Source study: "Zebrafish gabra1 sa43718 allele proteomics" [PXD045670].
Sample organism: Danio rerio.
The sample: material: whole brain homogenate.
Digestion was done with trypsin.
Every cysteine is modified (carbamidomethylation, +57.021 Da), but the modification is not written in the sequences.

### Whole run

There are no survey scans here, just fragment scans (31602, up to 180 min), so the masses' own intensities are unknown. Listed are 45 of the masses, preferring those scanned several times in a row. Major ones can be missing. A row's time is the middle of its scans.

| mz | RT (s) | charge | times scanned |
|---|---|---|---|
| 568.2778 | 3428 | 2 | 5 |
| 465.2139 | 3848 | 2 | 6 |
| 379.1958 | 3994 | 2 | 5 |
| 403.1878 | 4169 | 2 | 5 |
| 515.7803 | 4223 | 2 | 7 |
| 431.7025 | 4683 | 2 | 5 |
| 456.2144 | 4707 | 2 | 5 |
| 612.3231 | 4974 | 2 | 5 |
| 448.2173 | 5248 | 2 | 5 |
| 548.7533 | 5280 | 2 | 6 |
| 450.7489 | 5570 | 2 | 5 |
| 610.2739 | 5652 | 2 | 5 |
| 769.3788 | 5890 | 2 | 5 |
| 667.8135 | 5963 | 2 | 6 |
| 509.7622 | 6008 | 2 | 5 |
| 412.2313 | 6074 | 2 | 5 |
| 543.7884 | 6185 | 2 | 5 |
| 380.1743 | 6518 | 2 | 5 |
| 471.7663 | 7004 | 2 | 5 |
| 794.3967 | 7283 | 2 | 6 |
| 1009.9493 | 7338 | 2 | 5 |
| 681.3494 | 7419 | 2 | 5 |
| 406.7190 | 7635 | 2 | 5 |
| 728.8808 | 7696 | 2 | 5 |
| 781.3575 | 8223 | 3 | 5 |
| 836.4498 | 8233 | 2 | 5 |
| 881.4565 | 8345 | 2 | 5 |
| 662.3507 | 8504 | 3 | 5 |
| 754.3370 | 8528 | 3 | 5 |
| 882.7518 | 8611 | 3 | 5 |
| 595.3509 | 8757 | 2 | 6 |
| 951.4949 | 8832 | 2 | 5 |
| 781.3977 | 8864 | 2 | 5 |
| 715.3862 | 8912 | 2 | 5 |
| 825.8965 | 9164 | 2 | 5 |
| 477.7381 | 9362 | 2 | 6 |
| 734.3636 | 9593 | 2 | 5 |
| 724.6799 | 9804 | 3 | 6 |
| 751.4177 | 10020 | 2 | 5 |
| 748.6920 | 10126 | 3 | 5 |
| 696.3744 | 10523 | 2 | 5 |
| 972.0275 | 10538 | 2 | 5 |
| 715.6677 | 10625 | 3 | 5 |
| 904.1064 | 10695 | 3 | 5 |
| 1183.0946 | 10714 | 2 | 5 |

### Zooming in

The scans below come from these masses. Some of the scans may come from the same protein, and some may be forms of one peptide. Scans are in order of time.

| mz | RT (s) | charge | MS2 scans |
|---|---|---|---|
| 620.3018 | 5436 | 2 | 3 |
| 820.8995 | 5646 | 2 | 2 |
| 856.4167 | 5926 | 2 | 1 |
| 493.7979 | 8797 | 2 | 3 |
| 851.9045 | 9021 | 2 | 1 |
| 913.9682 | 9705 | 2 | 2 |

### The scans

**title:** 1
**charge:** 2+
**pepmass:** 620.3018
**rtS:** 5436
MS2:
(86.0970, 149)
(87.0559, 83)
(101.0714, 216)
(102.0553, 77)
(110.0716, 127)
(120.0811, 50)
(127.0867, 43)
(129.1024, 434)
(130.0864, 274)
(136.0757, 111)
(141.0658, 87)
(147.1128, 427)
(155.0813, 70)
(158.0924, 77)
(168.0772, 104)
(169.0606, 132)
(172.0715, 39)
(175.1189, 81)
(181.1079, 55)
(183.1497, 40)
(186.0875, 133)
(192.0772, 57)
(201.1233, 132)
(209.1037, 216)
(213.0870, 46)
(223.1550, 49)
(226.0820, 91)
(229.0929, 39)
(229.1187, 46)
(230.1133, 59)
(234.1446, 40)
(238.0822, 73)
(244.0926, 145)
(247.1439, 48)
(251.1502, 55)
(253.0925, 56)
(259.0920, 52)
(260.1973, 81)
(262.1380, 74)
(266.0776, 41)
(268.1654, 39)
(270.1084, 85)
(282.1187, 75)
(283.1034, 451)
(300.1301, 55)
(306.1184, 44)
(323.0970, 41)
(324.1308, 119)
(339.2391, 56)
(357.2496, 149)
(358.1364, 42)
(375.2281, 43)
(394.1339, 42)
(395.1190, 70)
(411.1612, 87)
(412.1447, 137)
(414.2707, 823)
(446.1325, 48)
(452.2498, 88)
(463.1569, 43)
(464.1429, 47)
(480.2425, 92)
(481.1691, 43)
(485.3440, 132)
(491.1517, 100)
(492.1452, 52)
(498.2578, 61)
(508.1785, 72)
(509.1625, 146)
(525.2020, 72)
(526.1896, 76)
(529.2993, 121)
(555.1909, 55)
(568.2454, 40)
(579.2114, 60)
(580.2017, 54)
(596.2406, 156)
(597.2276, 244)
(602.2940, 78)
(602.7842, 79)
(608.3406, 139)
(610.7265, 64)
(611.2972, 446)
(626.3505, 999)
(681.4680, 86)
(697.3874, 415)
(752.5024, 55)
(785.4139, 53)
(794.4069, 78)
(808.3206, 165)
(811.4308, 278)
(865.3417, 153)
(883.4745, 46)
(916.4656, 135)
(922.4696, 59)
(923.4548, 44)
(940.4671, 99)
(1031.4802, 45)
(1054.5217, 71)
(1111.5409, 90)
What it could be:
- QGNENAPDGPLK - 99%
From: Paralemmin 1b isoform X1 (palm1b, A0AC58GIN9)
Assigned peaks: {"147.1128": "y1", "260.1973": "y2", "357.2496": "y3", "414.2707": "y4", "529.2993": "y5", "626.3505": "y6", "697.3874": "y7", "811.4308": "y8", "940.4671": "y9", "1054.5217": "y10", "1111.5409": "y11", "186.0875": "b2", "300.1301": "b3", "129.1024": "y1-H2O", "130.0864": "y1-NH3", "339.2391": "y3-H2O", "608.3406": "y6-H2O", "794.4069": "y8-NH3", "922.4696": "y9-H2O", "923.4548": "y9-NH3", "168.0772": "b2-H2O", "169.0606": "b2-NH3", "282.1187": "b3-H2O", "283.1034": "b3-NH3", "411.1612": "b4-H2O", "412.1447": "b4-NH3", "525.2020": "b5-H2O", "526.1896": "b5-NH3", "596.2406": "b6-H2O", "597.2276": "b6-NH3", "808.3206": "b8-H2O", "865.3417": "b9-H2O", "101.0714": "a1", "158.0924": "a2", "611.2972": "p-H2O++", "127.0867": "internal GP-CO", "155.0813": "internal GP", "172.0715": "internal GN", "213.0870": "internal PD", "226.0820": "internal NE-H2O", "244.0926": "internal NE", "268.1654": "internal GPL", "270.1084": "internal PDG", "358.1364": "internal NEN", "480.2425": "internal PDGPL", "86.0970": "imm L/I", "87.0559": "imm N", "102.0553": "imm E"}

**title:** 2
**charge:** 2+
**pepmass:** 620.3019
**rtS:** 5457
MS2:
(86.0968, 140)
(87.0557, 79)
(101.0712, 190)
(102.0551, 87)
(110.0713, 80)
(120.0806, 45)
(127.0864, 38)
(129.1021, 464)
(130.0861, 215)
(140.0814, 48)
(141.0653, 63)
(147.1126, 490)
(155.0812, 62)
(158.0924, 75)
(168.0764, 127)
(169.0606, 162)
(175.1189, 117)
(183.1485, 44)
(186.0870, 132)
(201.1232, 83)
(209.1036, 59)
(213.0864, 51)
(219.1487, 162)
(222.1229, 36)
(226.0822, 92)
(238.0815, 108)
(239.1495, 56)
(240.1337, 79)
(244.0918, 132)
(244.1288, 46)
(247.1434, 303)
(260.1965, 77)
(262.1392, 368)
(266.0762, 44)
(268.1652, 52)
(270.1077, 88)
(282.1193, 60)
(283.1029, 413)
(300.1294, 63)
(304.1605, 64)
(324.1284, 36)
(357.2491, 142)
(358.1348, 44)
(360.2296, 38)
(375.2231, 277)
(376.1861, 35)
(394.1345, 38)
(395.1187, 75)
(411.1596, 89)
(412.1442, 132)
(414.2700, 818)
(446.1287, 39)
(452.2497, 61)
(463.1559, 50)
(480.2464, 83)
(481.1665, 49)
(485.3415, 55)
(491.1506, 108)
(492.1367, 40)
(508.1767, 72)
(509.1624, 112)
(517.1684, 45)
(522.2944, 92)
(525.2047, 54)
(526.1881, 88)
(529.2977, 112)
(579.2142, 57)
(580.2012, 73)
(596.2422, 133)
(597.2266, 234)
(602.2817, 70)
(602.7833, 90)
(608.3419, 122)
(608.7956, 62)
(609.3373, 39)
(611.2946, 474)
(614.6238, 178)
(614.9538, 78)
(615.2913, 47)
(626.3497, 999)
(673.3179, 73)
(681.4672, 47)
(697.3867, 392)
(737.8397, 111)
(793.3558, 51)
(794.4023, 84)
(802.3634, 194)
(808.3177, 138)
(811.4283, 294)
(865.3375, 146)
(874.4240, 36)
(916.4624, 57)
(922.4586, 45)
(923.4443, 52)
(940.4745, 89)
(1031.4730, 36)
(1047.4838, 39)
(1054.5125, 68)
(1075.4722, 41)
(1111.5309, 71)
The same precursor as scan 1 and at about the same time. Shared peaks include scan 1's y4, y5, y6, y7, y8, y9, y10 and y11.
What it could be:
- QGNENAPDGPLK - 99%
From: Paralemmin 1b isoform X1 (palm1b, A0AC58GIN9)
Assigned peaks: {"147.1126": "y1", "260.1965": "y2", "357.2491": "y3", "414.2700": "y4", "529.2977": "y5", "626.3497": "y6", "697.3867": "y7", "811.4283": "y8", "940.4745": "y9", "1054.5125": "y10", "1111.5309": "y11", "186.0870": "b2", "300.1294": "b3", "129.1021": "y1-H2O", "130.0861": "y1-NH3", "608.3419": "y6-H2O", "794.4023": "y8-NH3", "922.4586": "y9-H2O", "923.4443": "y9-NH3", "168.0764": "b2-H2O", "169.0606": "b2-NH3", "282.1193": "b3-H2O", "283.1029": "b3-NH3", "411.1596": "b4-H2O", "412.1442": "b4-NH3", "525.2047": "b5-H2O", "526.1881": "b5-NH3", "596.2422": "b6-H2O", "597.2266": "b6-NH3", "808.3177": "b8-H2O", "865.3375": "b9-H2O", "1075.4722": "b11-H2O", "101.0712": "a1", "158.0924": "a2", "611.2946": "p-H2O++", "127.0864": "internal GP-CO", "155.0812": "internal GP", "213.0864": "internal PD", "226.0822": "internal NE-H2O", "244.0918": "internal NE", "268.1652": "internal GPL", "270.1077": "internal PDG", "358.1348": "internal NEN", "480.2464": "internal PDGPL", "86.0968": "imm L/I", "87.0557": "imm N", "102.0551": "imm E"}

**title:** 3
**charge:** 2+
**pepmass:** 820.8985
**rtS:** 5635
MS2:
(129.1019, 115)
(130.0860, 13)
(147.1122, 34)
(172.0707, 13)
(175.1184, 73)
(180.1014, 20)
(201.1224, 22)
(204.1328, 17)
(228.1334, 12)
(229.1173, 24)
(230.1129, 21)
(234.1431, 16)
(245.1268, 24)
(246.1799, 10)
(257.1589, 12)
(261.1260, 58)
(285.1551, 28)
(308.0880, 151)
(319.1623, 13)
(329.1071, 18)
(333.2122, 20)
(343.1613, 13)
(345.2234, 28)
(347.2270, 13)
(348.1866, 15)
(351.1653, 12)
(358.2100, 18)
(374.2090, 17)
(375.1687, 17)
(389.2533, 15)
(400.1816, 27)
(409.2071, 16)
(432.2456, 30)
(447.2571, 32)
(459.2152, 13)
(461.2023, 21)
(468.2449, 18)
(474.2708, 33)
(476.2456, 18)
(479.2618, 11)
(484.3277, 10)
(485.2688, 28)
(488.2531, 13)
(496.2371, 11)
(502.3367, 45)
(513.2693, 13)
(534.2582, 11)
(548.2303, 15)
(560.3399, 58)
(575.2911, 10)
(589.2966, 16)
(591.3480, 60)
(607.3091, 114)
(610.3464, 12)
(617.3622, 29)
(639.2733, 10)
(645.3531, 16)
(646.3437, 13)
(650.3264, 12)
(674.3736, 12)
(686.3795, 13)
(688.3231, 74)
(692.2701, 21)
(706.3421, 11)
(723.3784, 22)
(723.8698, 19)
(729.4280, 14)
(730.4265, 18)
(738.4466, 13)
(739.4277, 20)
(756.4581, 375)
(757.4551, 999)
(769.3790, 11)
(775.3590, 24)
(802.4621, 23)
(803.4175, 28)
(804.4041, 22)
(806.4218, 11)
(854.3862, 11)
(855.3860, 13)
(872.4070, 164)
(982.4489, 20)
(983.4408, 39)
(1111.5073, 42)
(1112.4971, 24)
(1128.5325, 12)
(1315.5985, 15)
What it could be:
- VENGIQQPSPDQNSK - 99%
From: Paralemmin 1b isoform X1 (palm1b, A0AC58GIN9)
Assigned peaks: {"147.1122": "y1", "234.1431": "y2", "348.1866": "y3", "476.2456": "y4", "688.3231": "y6", "775.3590": "y7", "872.4070": "y8", "1128.5325": "y10", "229.1173": "b2", "343.1613": "b3", "400.1816": "b4", "513.2693": "b5", "769.3790": "b7", "129.1019": "y1-H2O", "130.0860": "y1-NH3", "459.2152": "y4-NH3", "855.3860": "y8-NH3", "982.4489": "y9-H2O", "983.4408": "y9-NH3", "1111.5073": "y10-NH3", "496.2371": "b5-NH3", "201.1224": "a2", "485.2688": "a5"}

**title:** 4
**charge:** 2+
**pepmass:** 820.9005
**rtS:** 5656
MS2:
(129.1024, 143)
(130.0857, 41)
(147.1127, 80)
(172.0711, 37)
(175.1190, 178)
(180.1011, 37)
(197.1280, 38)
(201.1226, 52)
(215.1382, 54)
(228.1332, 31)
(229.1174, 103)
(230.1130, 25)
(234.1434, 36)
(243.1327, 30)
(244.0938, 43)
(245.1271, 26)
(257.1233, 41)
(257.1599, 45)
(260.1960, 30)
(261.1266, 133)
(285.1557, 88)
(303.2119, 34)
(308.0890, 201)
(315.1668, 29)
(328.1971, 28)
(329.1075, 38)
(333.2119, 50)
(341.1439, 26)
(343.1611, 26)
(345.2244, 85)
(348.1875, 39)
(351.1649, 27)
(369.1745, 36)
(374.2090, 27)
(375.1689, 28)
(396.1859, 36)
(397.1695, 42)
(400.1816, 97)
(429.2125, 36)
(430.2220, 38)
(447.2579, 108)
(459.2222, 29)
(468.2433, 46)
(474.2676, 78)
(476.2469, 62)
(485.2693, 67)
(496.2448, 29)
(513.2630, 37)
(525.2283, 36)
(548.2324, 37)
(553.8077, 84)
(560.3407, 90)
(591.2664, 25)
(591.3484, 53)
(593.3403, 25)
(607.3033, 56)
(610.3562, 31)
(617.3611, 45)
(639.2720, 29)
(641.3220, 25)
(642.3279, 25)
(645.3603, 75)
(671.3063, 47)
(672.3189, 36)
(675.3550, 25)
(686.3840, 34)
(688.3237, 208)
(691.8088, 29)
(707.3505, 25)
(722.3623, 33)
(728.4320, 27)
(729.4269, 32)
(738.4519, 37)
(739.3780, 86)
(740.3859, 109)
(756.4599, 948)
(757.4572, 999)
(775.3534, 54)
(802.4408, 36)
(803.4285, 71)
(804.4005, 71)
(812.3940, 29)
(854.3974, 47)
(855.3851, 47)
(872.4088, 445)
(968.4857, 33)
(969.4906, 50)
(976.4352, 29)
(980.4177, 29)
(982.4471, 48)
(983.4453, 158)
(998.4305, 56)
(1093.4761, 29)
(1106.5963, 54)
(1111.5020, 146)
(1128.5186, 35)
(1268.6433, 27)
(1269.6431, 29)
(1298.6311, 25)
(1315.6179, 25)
Same precursor as scan 3 and at about the same time. Shared peaks include that scan's y1, y2, y3, y4, y6, y7, y8 and y10.
What it could be:
- VENGIQQPSPDQNSK - 99%
From: Paralemmin 1b isoform X1 (palm1b, A0AC58GIN9)
Assigned peaks: {"147.1127": "y1", "234.1434": "y2", "348.1875": "y3", "476.2469": "y4", "591.2664": "y5", "688.3237": "y6", "775.3534": "y7", "872.4088": "y8", "1128.5186": "y10", "1298.6311": "y12", "229.1174": "b2", "343.1611": "b3", "400.1816": "b4", "513.2630": "b5", "641.3220": "b6", "129.1024": "y1-H2O", "130.0857": "y1-NH3", "459.2222": "y4-NH3", "671.3063": "y6-NH3", "854.3974": "y8-H2O", "855.3851": "y8-NH3", "982.4471": "y9-H2O", "983.4453": "y9-NH3", "1111.5020": "y10-NH3", "496.2448": "b5-NH3", "201.1226": "a2", "315.1668": "a3", "485.2693": "a5", "812.3940": "p-NH3++", "285.1557": "internal NGI", "341.1439": "internal PDQ", "397.1695": "internal PSPD", "525.2283": "internal PSPDQ", "639.2720": "internal PSPDQN"}

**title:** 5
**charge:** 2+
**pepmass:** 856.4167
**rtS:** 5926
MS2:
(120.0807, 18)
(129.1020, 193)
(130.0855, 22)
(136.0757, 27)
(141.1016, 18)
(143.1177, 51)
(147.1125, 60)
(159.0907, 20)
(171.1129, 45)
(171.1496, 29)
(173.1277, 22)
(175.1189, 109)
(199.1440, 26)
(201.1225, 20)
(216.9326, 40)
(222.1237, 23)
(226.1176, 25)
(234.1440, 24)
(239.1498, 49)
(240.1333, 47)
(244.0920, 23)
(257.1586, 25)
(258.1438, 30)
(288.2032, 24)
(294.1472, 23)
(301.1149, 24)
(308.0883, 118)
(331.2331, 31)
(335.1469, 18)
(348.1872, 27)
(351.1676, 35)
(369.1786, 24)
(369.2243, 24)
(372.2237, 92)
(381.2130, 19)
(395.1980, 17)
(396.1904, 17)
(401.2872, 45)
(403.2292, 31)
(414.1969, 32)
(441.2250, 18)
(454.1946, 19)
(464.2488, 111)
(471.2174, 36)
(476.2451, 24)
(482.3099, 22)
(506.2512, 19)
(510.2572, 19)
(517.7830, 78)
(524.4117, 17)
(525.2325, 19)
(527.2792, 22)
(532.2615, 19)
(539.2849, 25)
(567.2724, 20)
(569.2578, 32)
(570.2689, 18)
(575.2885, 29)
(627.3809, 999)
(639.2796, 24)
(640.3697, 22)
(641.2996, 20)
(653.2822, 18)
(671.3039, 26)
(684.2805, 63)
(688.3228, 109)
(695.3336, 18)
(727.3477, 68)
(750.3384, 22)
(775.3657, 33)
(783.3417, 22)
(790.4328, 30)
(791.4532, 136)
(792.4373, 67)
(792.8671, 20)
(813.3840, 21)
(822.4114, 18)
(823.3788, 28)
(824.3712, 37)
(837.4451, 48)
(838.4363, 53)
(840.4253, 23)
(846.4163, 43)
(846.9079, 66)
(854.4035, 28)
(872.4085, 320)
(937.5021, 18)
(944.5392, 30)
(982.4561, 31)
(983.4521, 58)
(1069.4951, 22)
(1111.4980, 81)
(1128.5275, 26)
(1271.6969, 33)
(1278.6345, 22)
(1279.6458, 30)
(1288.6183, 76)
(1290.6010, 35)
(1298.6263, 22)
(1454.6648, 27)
Compared with scan 4, this peptide measures about 71.03 Da heavier. Recurring here: scan 4's y2, y3, y4, y6, y7, y8, y10 and y12. Moved by the same mass: that scan's b3 to 414.1969 (b4 here), b4 to 471.2174 (b5 here).
What it could be:
- AVENGIQQPSPDQNSK - 99%
From: Paralemmin 1b isoform X1 (palm1b, A0AC58GIN9)
Assigned peaks: {"147.1125": "y1", "234.1440": "y2", "348.1872": "y3", "476.2451": "y4", "688.3228": "y6", "775.3657": "y7", "872.4085": "y8", "1128.5275": "y10", "1298.6263": "y12", "171.1129": "b2", "414.1969": "b4", "471.2174": "b5", "840.4253": "b8", "129.1020": "y1-H2O", "130.0855": "y1-NH3", "671.3039": "y6-NH3", "854.4035": "y8-H2O", "982.4561": "y9-H2O", "983.4521": "y9-NH3", "1111.4980": "y10-NH3", "641.2996": "y12-NH3++", "396.1904": "b4-H2O", "454.1946": "b5-NH3", "567.2724": "b6-NH3", "695.3336": "b7-NH3", "822.4114": "b8-H2O", "143.1177": "a2", "301.1149": "internal ENG", "525.2325": "internal PSPDQ"}

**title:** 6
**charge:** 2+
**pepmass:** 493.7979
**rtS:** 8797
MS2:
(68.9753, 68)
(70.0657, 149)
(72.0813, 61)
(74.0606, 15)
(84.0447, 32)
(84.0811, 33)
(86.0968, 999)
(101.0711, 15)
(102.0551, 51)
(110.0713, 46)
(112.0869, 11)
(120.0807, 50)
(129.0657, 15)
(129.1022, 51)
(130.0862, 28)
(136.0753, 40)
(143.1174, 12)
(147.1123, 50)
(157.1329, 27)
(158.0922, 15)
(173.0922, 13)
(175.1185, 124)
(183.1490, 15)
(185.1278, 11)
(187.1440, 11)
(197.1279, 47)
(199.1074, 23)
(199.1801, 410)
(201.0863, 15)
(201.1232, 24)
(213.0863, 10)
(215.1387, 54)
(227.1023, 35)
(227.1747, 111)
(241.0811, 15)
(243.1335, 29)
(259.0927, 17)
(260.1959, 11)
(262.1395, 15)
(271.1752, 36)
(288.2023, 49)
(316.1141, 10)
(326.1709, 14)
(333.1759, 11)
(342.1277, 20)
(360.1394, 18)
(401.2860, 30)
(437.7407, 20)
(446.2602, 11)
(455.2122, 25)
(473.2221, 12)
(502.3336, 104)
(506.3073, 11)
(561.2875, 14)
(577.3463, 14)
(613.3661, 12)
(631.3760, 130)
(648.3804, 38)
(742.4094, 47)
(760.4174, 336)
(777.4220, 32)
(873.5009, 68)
What it could be:
- LLEETILR - 99%
From: Paralemmin 1b isoform X1 (palm1b, A0AC58GIN9)
Assigned peaks: {"175.1185": "y1", "288.2023": "y2", "401.2860": "y3", "502.3336": "y4", "631.3760": "y5", "760.4174": "y6", "873.5009": "y7", "227.1747": "b2", "158.0922": "y1-NH3", "271.1752": "y2-NH3", "613.3661": "y5-H2O", "742.4094": "y6-H2O", "199.1801": "a2", "187.1440": "internal TI-CO", "197.1279": "internal TI-H2O", "215.1387": "internal TI", "241.0811": "internal EE-H2O", "243.1335": "internal LE", "259.0927": "internal EE", "342.1277": "internal EET-H2O", "360.1394": "internal EET", "473.2221": "internal LEET", "74.0606": "imm T", "84.0447": "imm E-H2O", "86.0968": "imm L/I", "102.0551": "imm E", "112.0869": "imm R-NH3"}

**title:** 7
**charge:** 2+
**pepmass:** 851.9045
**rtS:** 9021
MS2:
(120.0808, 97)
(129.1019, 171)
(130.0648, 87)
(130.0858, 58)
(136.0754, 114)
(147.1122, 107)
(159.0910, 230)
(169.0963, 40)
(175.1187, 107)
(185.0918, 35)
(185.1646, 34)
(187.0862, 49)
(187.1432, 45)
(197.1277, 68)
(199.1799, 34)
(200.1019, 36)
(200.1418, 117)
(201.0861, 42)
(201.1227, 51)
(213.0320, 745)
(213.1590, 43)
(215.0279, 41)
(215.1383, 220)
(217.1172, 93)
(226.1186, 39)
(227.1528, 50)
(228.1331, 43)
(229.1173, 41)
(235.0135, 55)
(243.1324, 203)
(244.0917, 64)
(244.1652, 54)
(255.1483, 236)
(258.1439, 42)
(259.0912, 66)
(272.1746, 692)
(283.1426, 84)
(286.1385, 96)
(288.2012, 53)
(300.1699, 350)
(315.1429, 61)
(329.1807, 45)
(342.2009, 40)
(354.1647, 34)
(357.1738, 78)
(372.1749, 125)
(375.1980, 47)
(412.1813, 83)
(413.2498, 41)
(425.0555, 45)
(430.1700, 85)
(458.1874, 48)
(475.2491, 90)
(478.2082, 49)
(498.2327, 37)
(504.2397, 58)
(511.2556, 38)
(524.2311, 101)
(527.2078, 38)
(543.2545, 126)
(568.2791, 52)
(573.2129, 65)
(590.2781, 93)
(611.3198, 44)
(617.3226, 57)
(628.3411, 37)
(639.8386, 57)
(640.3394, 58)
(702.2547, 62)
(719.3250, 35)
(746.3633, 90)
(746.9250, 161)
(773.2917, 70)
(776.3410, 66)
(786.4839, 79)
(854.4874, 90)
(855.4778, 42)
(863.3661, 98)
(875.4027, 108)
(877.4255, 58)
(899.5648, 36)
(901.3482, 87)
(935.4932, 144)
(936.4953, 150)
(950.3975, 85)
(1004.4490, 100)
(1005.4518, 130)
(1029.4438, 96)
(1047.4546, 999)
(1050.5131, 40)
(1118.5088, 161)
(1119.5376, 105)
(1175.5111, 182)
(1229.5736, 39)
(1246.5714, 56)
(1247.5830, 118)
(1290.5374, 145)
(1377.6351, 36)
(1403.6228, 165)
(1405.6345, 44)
What it could be:
- WLLDGAPSSGEDEAQK - 90%
From: Paralemmin 1b isoform X1 (palm1b, A0AC58GIN9)
Assigned peaks: {"147.1122": "y1", "475.2491": "y4", "590.2781": "y5", "719.3250": "y6", "776.3410": "y7", "863.3661": "y8", "950.3975": "y9", "1047.4546": "y10", "524.2311": "y10++", "1175.5111": "y12", "1290.5374": "y13", "1403.6228": "y14", "300.1699": "b2", "413.2498": "b3", "129.1019": "y1-H2O", "130.0858": "y1-NH3", "258.1439": "y2-NH3", "329.1807": "y3-NH3", "1029.4438": "y10-H2O", "272.1746": "a2", "226.1186": "internal GAP", "244.0917": "internal DGA", "286.1385": "internal LDG", "342.2009": "internal LLD", "357.1738": "internal LDGA", "458.1874": "internal PSSGE", "573.2129": "internal PSSGED", "159.0910": "imm W"}

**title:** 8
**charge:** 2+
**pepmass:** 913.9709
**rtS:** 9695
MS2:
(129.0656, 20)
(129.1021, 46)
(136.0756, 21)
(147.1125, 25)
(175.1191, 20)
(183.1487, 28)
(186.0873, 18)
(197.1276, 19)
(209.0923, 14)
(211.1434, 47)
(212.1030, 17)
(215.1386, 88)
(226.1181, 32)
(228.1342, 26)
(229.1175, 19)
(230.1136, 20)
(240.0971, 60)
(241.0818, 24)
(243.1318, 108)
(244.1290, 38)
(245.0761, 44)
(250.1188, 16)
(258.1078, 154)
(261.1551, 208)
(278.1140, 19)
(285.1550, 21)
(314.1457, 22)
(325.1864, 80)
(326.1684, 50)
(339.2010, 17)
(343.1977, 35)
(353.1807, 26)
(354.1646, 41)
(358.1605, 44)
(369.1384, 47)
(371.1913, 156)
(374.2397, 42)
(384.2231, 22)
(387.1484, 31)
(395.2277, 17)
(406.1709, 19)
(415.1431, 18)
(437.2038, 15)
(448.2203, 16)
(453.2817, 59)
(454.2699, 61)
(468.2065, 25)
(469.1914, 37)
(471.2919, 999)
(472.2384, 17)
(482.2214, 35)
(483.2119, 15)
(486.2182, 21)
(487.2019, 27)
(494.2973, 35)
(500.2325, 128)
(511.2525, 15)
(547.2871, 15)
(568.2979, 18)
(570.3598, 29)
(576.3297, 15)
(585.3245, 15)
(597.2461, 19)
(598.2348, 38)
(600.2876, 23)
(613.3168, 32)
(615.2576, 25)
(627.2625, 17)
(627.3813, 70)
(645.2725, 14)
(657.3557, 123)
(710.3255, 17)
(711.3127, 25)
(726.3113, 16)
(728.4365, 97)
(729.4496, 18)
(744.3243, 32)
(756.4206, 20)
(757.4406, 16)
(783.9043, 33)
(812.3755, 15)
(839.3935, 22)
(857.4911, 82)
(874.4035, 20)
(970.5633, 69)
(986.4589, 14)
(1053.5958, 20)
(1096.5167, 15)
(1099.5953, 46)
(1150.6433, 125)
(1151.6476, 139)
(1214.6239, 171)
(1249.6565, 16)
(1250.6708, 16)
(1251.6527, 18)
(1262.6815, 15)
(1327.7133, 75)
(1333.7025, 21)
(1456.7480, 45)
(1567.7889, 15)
What it could be:
- LEQEIDELETGVPLNK - 99%
From: Paralemmin 1b isoform X1 (palm1b, A0AC58GIN9)
Assigned peaks: {"147.1125": "y1", "261.1551": "y2", "374.2397": "y3", "471.2919": "y4", "570.3598": "y5", "627.3813": "y6", "970.5633": "y9", "1099.5953": "y10", "1214.6239": "y11", "1327.7133": "y12", "1456.7480": "y13", "243.1318": "b2", "371.1913": "b3", "500.2325": "b4", "613.3168": "b5", "129.1021": "y1-H2O", "244.1290": "y2-NH3", "453.2817": "y4-H2O", "454.2699": "y4-NH3", "1567.7889": "y14-NH3", "783.9043": "y14-H2O++", "353.1807": "b3-H2O", "354.1646": "b3-NH3", "482.2214": "b4-H2O", "483.2119": "b4-NH3", "711.3127": "b6-NH3", "215.1386": "a2", "343.1977": "a3", "472.2384": "a4", "585.3245": "a5", "183.1487": "internal PL-CO", "197.1276": "internal VP", "211.1434": "internal PL", "228.1342": "internal LN", "229.1175": "internal ID", "230.1136": "internal EQ-CO", "240.0971": "internal EQ-H2O", "245.0761": "internal DE", "258.1078": "internal EQ", "325.1864": "internal PLN", "358.1605": "internal EID", "369.1384": "internal EQE-H2O", "387.1484": "internal EQE", "486.2182": "internal QEID", "487.2019": "internal EIDE"}

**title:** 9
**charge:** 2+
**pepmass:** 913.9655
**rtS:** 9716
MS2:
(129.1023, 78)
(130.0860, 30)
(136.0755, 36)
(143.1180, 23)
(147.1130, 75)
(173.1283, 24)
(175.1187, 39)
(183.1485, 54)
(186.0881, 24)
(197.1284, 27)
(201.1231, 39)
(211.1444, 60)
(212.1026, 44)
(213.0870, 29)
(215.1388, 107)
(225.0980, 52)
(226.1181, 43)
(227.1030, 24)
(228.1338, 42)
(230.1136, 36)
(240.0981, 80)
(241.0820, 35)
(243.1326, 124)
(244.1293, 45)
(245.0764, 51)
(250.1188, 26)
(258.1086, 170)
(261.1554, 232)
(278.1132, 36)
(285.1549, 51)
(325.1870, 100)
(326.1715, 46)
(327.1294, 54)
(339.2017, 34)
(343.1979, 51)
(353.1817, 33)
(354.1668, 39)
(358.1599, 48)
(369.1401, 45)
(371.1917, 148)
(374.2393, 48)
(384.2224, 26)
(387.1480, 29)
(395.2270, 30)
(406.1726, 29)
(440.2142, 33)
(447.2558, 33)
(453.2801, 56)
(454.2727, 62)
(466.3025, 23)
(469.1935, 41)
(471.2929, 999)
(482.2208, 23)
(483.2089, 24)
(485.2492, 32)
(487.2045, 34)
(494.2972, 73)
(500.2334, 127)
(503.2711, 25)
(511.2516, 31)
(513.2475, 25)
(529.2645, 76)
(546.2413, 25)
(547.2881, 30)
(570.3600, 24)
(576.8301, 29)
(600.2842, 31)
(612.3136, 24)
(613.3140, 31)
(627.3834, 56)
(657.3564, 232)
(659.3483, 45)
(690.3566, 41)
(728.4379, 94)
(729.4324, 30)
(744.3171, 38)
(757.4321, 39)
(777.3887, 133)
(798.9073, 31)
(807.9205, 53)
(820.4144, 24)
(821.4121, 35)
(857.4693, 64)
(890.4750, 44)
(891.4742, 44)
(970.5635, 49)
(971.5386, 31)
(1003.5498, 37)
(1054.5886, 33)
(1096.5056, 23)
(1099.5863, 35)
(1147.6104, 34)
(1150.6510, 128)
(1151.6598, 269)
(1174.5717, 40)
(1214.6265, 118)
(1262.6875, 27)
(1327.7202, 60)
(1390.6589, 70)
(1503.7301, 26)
Same precursor as scan 8 and at about the same time. Shared peaks include that scan's y3, y4, y5, y6, y9, y10, y11 and y12.
What it could be:
- LEQEIDELETGVPLNK - 90%
From: Paralemmin 1b isoform X1 (palm1b, A0AC58GIN9)
Assigned peaks: {"147.1130": "y1", "261.1554": "y2", "374.2393": "y3", "471.2929": "y4", "570.3600": "y5", "627.3834": "y6", "728.4379": "y7", "857.4693": "y8", "970.5635": "y9", "1099.5863": "y10", "1214.6265": "y11", "1327.7202": "y12", "243.1326": "b2", "371.1917": "b3", "500.2334": "b4", "613.3140": "b5", "129.1023": "y1-H2O", "130.0860": "y1-NH3", "244.1293": "y2-NH3", "453.2801": "y4-H2O", "454.2727": "y4-NH3", "353.1817": "b3-H2O", "354.1668": "b3-NH3", "482.2208": "b4-H2O", "483.2089": "b4-NH3", "215.1388": "a2", "343.1979": "a3", "183.1485": "internal PL-CO", "197.1284": "internal VP", "211.1444": "internal PL", "228.1338": "internal LN", "230.1136": "internal EQ-CO", "240.0981": "internal EQ-H2O", "245.0764": "internal DE", "258.1086": "internal EQ", "325.1870": "internal PLN", "358.1599": "internal EID", "369.1401": "internal EQE-H2O", "387.1480": "internal EQE", "487.2045": "internal EIDE"}

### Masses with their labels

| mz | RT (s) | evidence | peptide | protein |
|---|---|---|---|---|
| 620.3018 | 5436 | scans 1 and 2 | QGNENAPDGPLK | palm1b |
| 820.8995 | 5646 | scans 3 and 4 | VENGIQQPSPDQNSK | palm1b |
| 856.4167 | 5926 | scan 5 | AVENGIQQPSPDQNSK | palm1b |
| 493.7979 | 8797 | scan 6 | LLEETILR | palm1b |
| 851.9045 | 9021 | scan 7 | WLLDGAPSSGEDEAQK | palm1b |
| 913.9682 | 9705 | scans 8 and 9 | LEQEIDELETGVPLNK | palm1b |

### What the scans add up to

- Scans 1, 2, 3, 4, 5, 6, 7, 8 and 9: 6 peptides of Paralemmin 1b isoform X1 (palm1b, A0AC58GIN9). These scans cover residues 50-65, 76-99 and 103-130 of its 245 residues.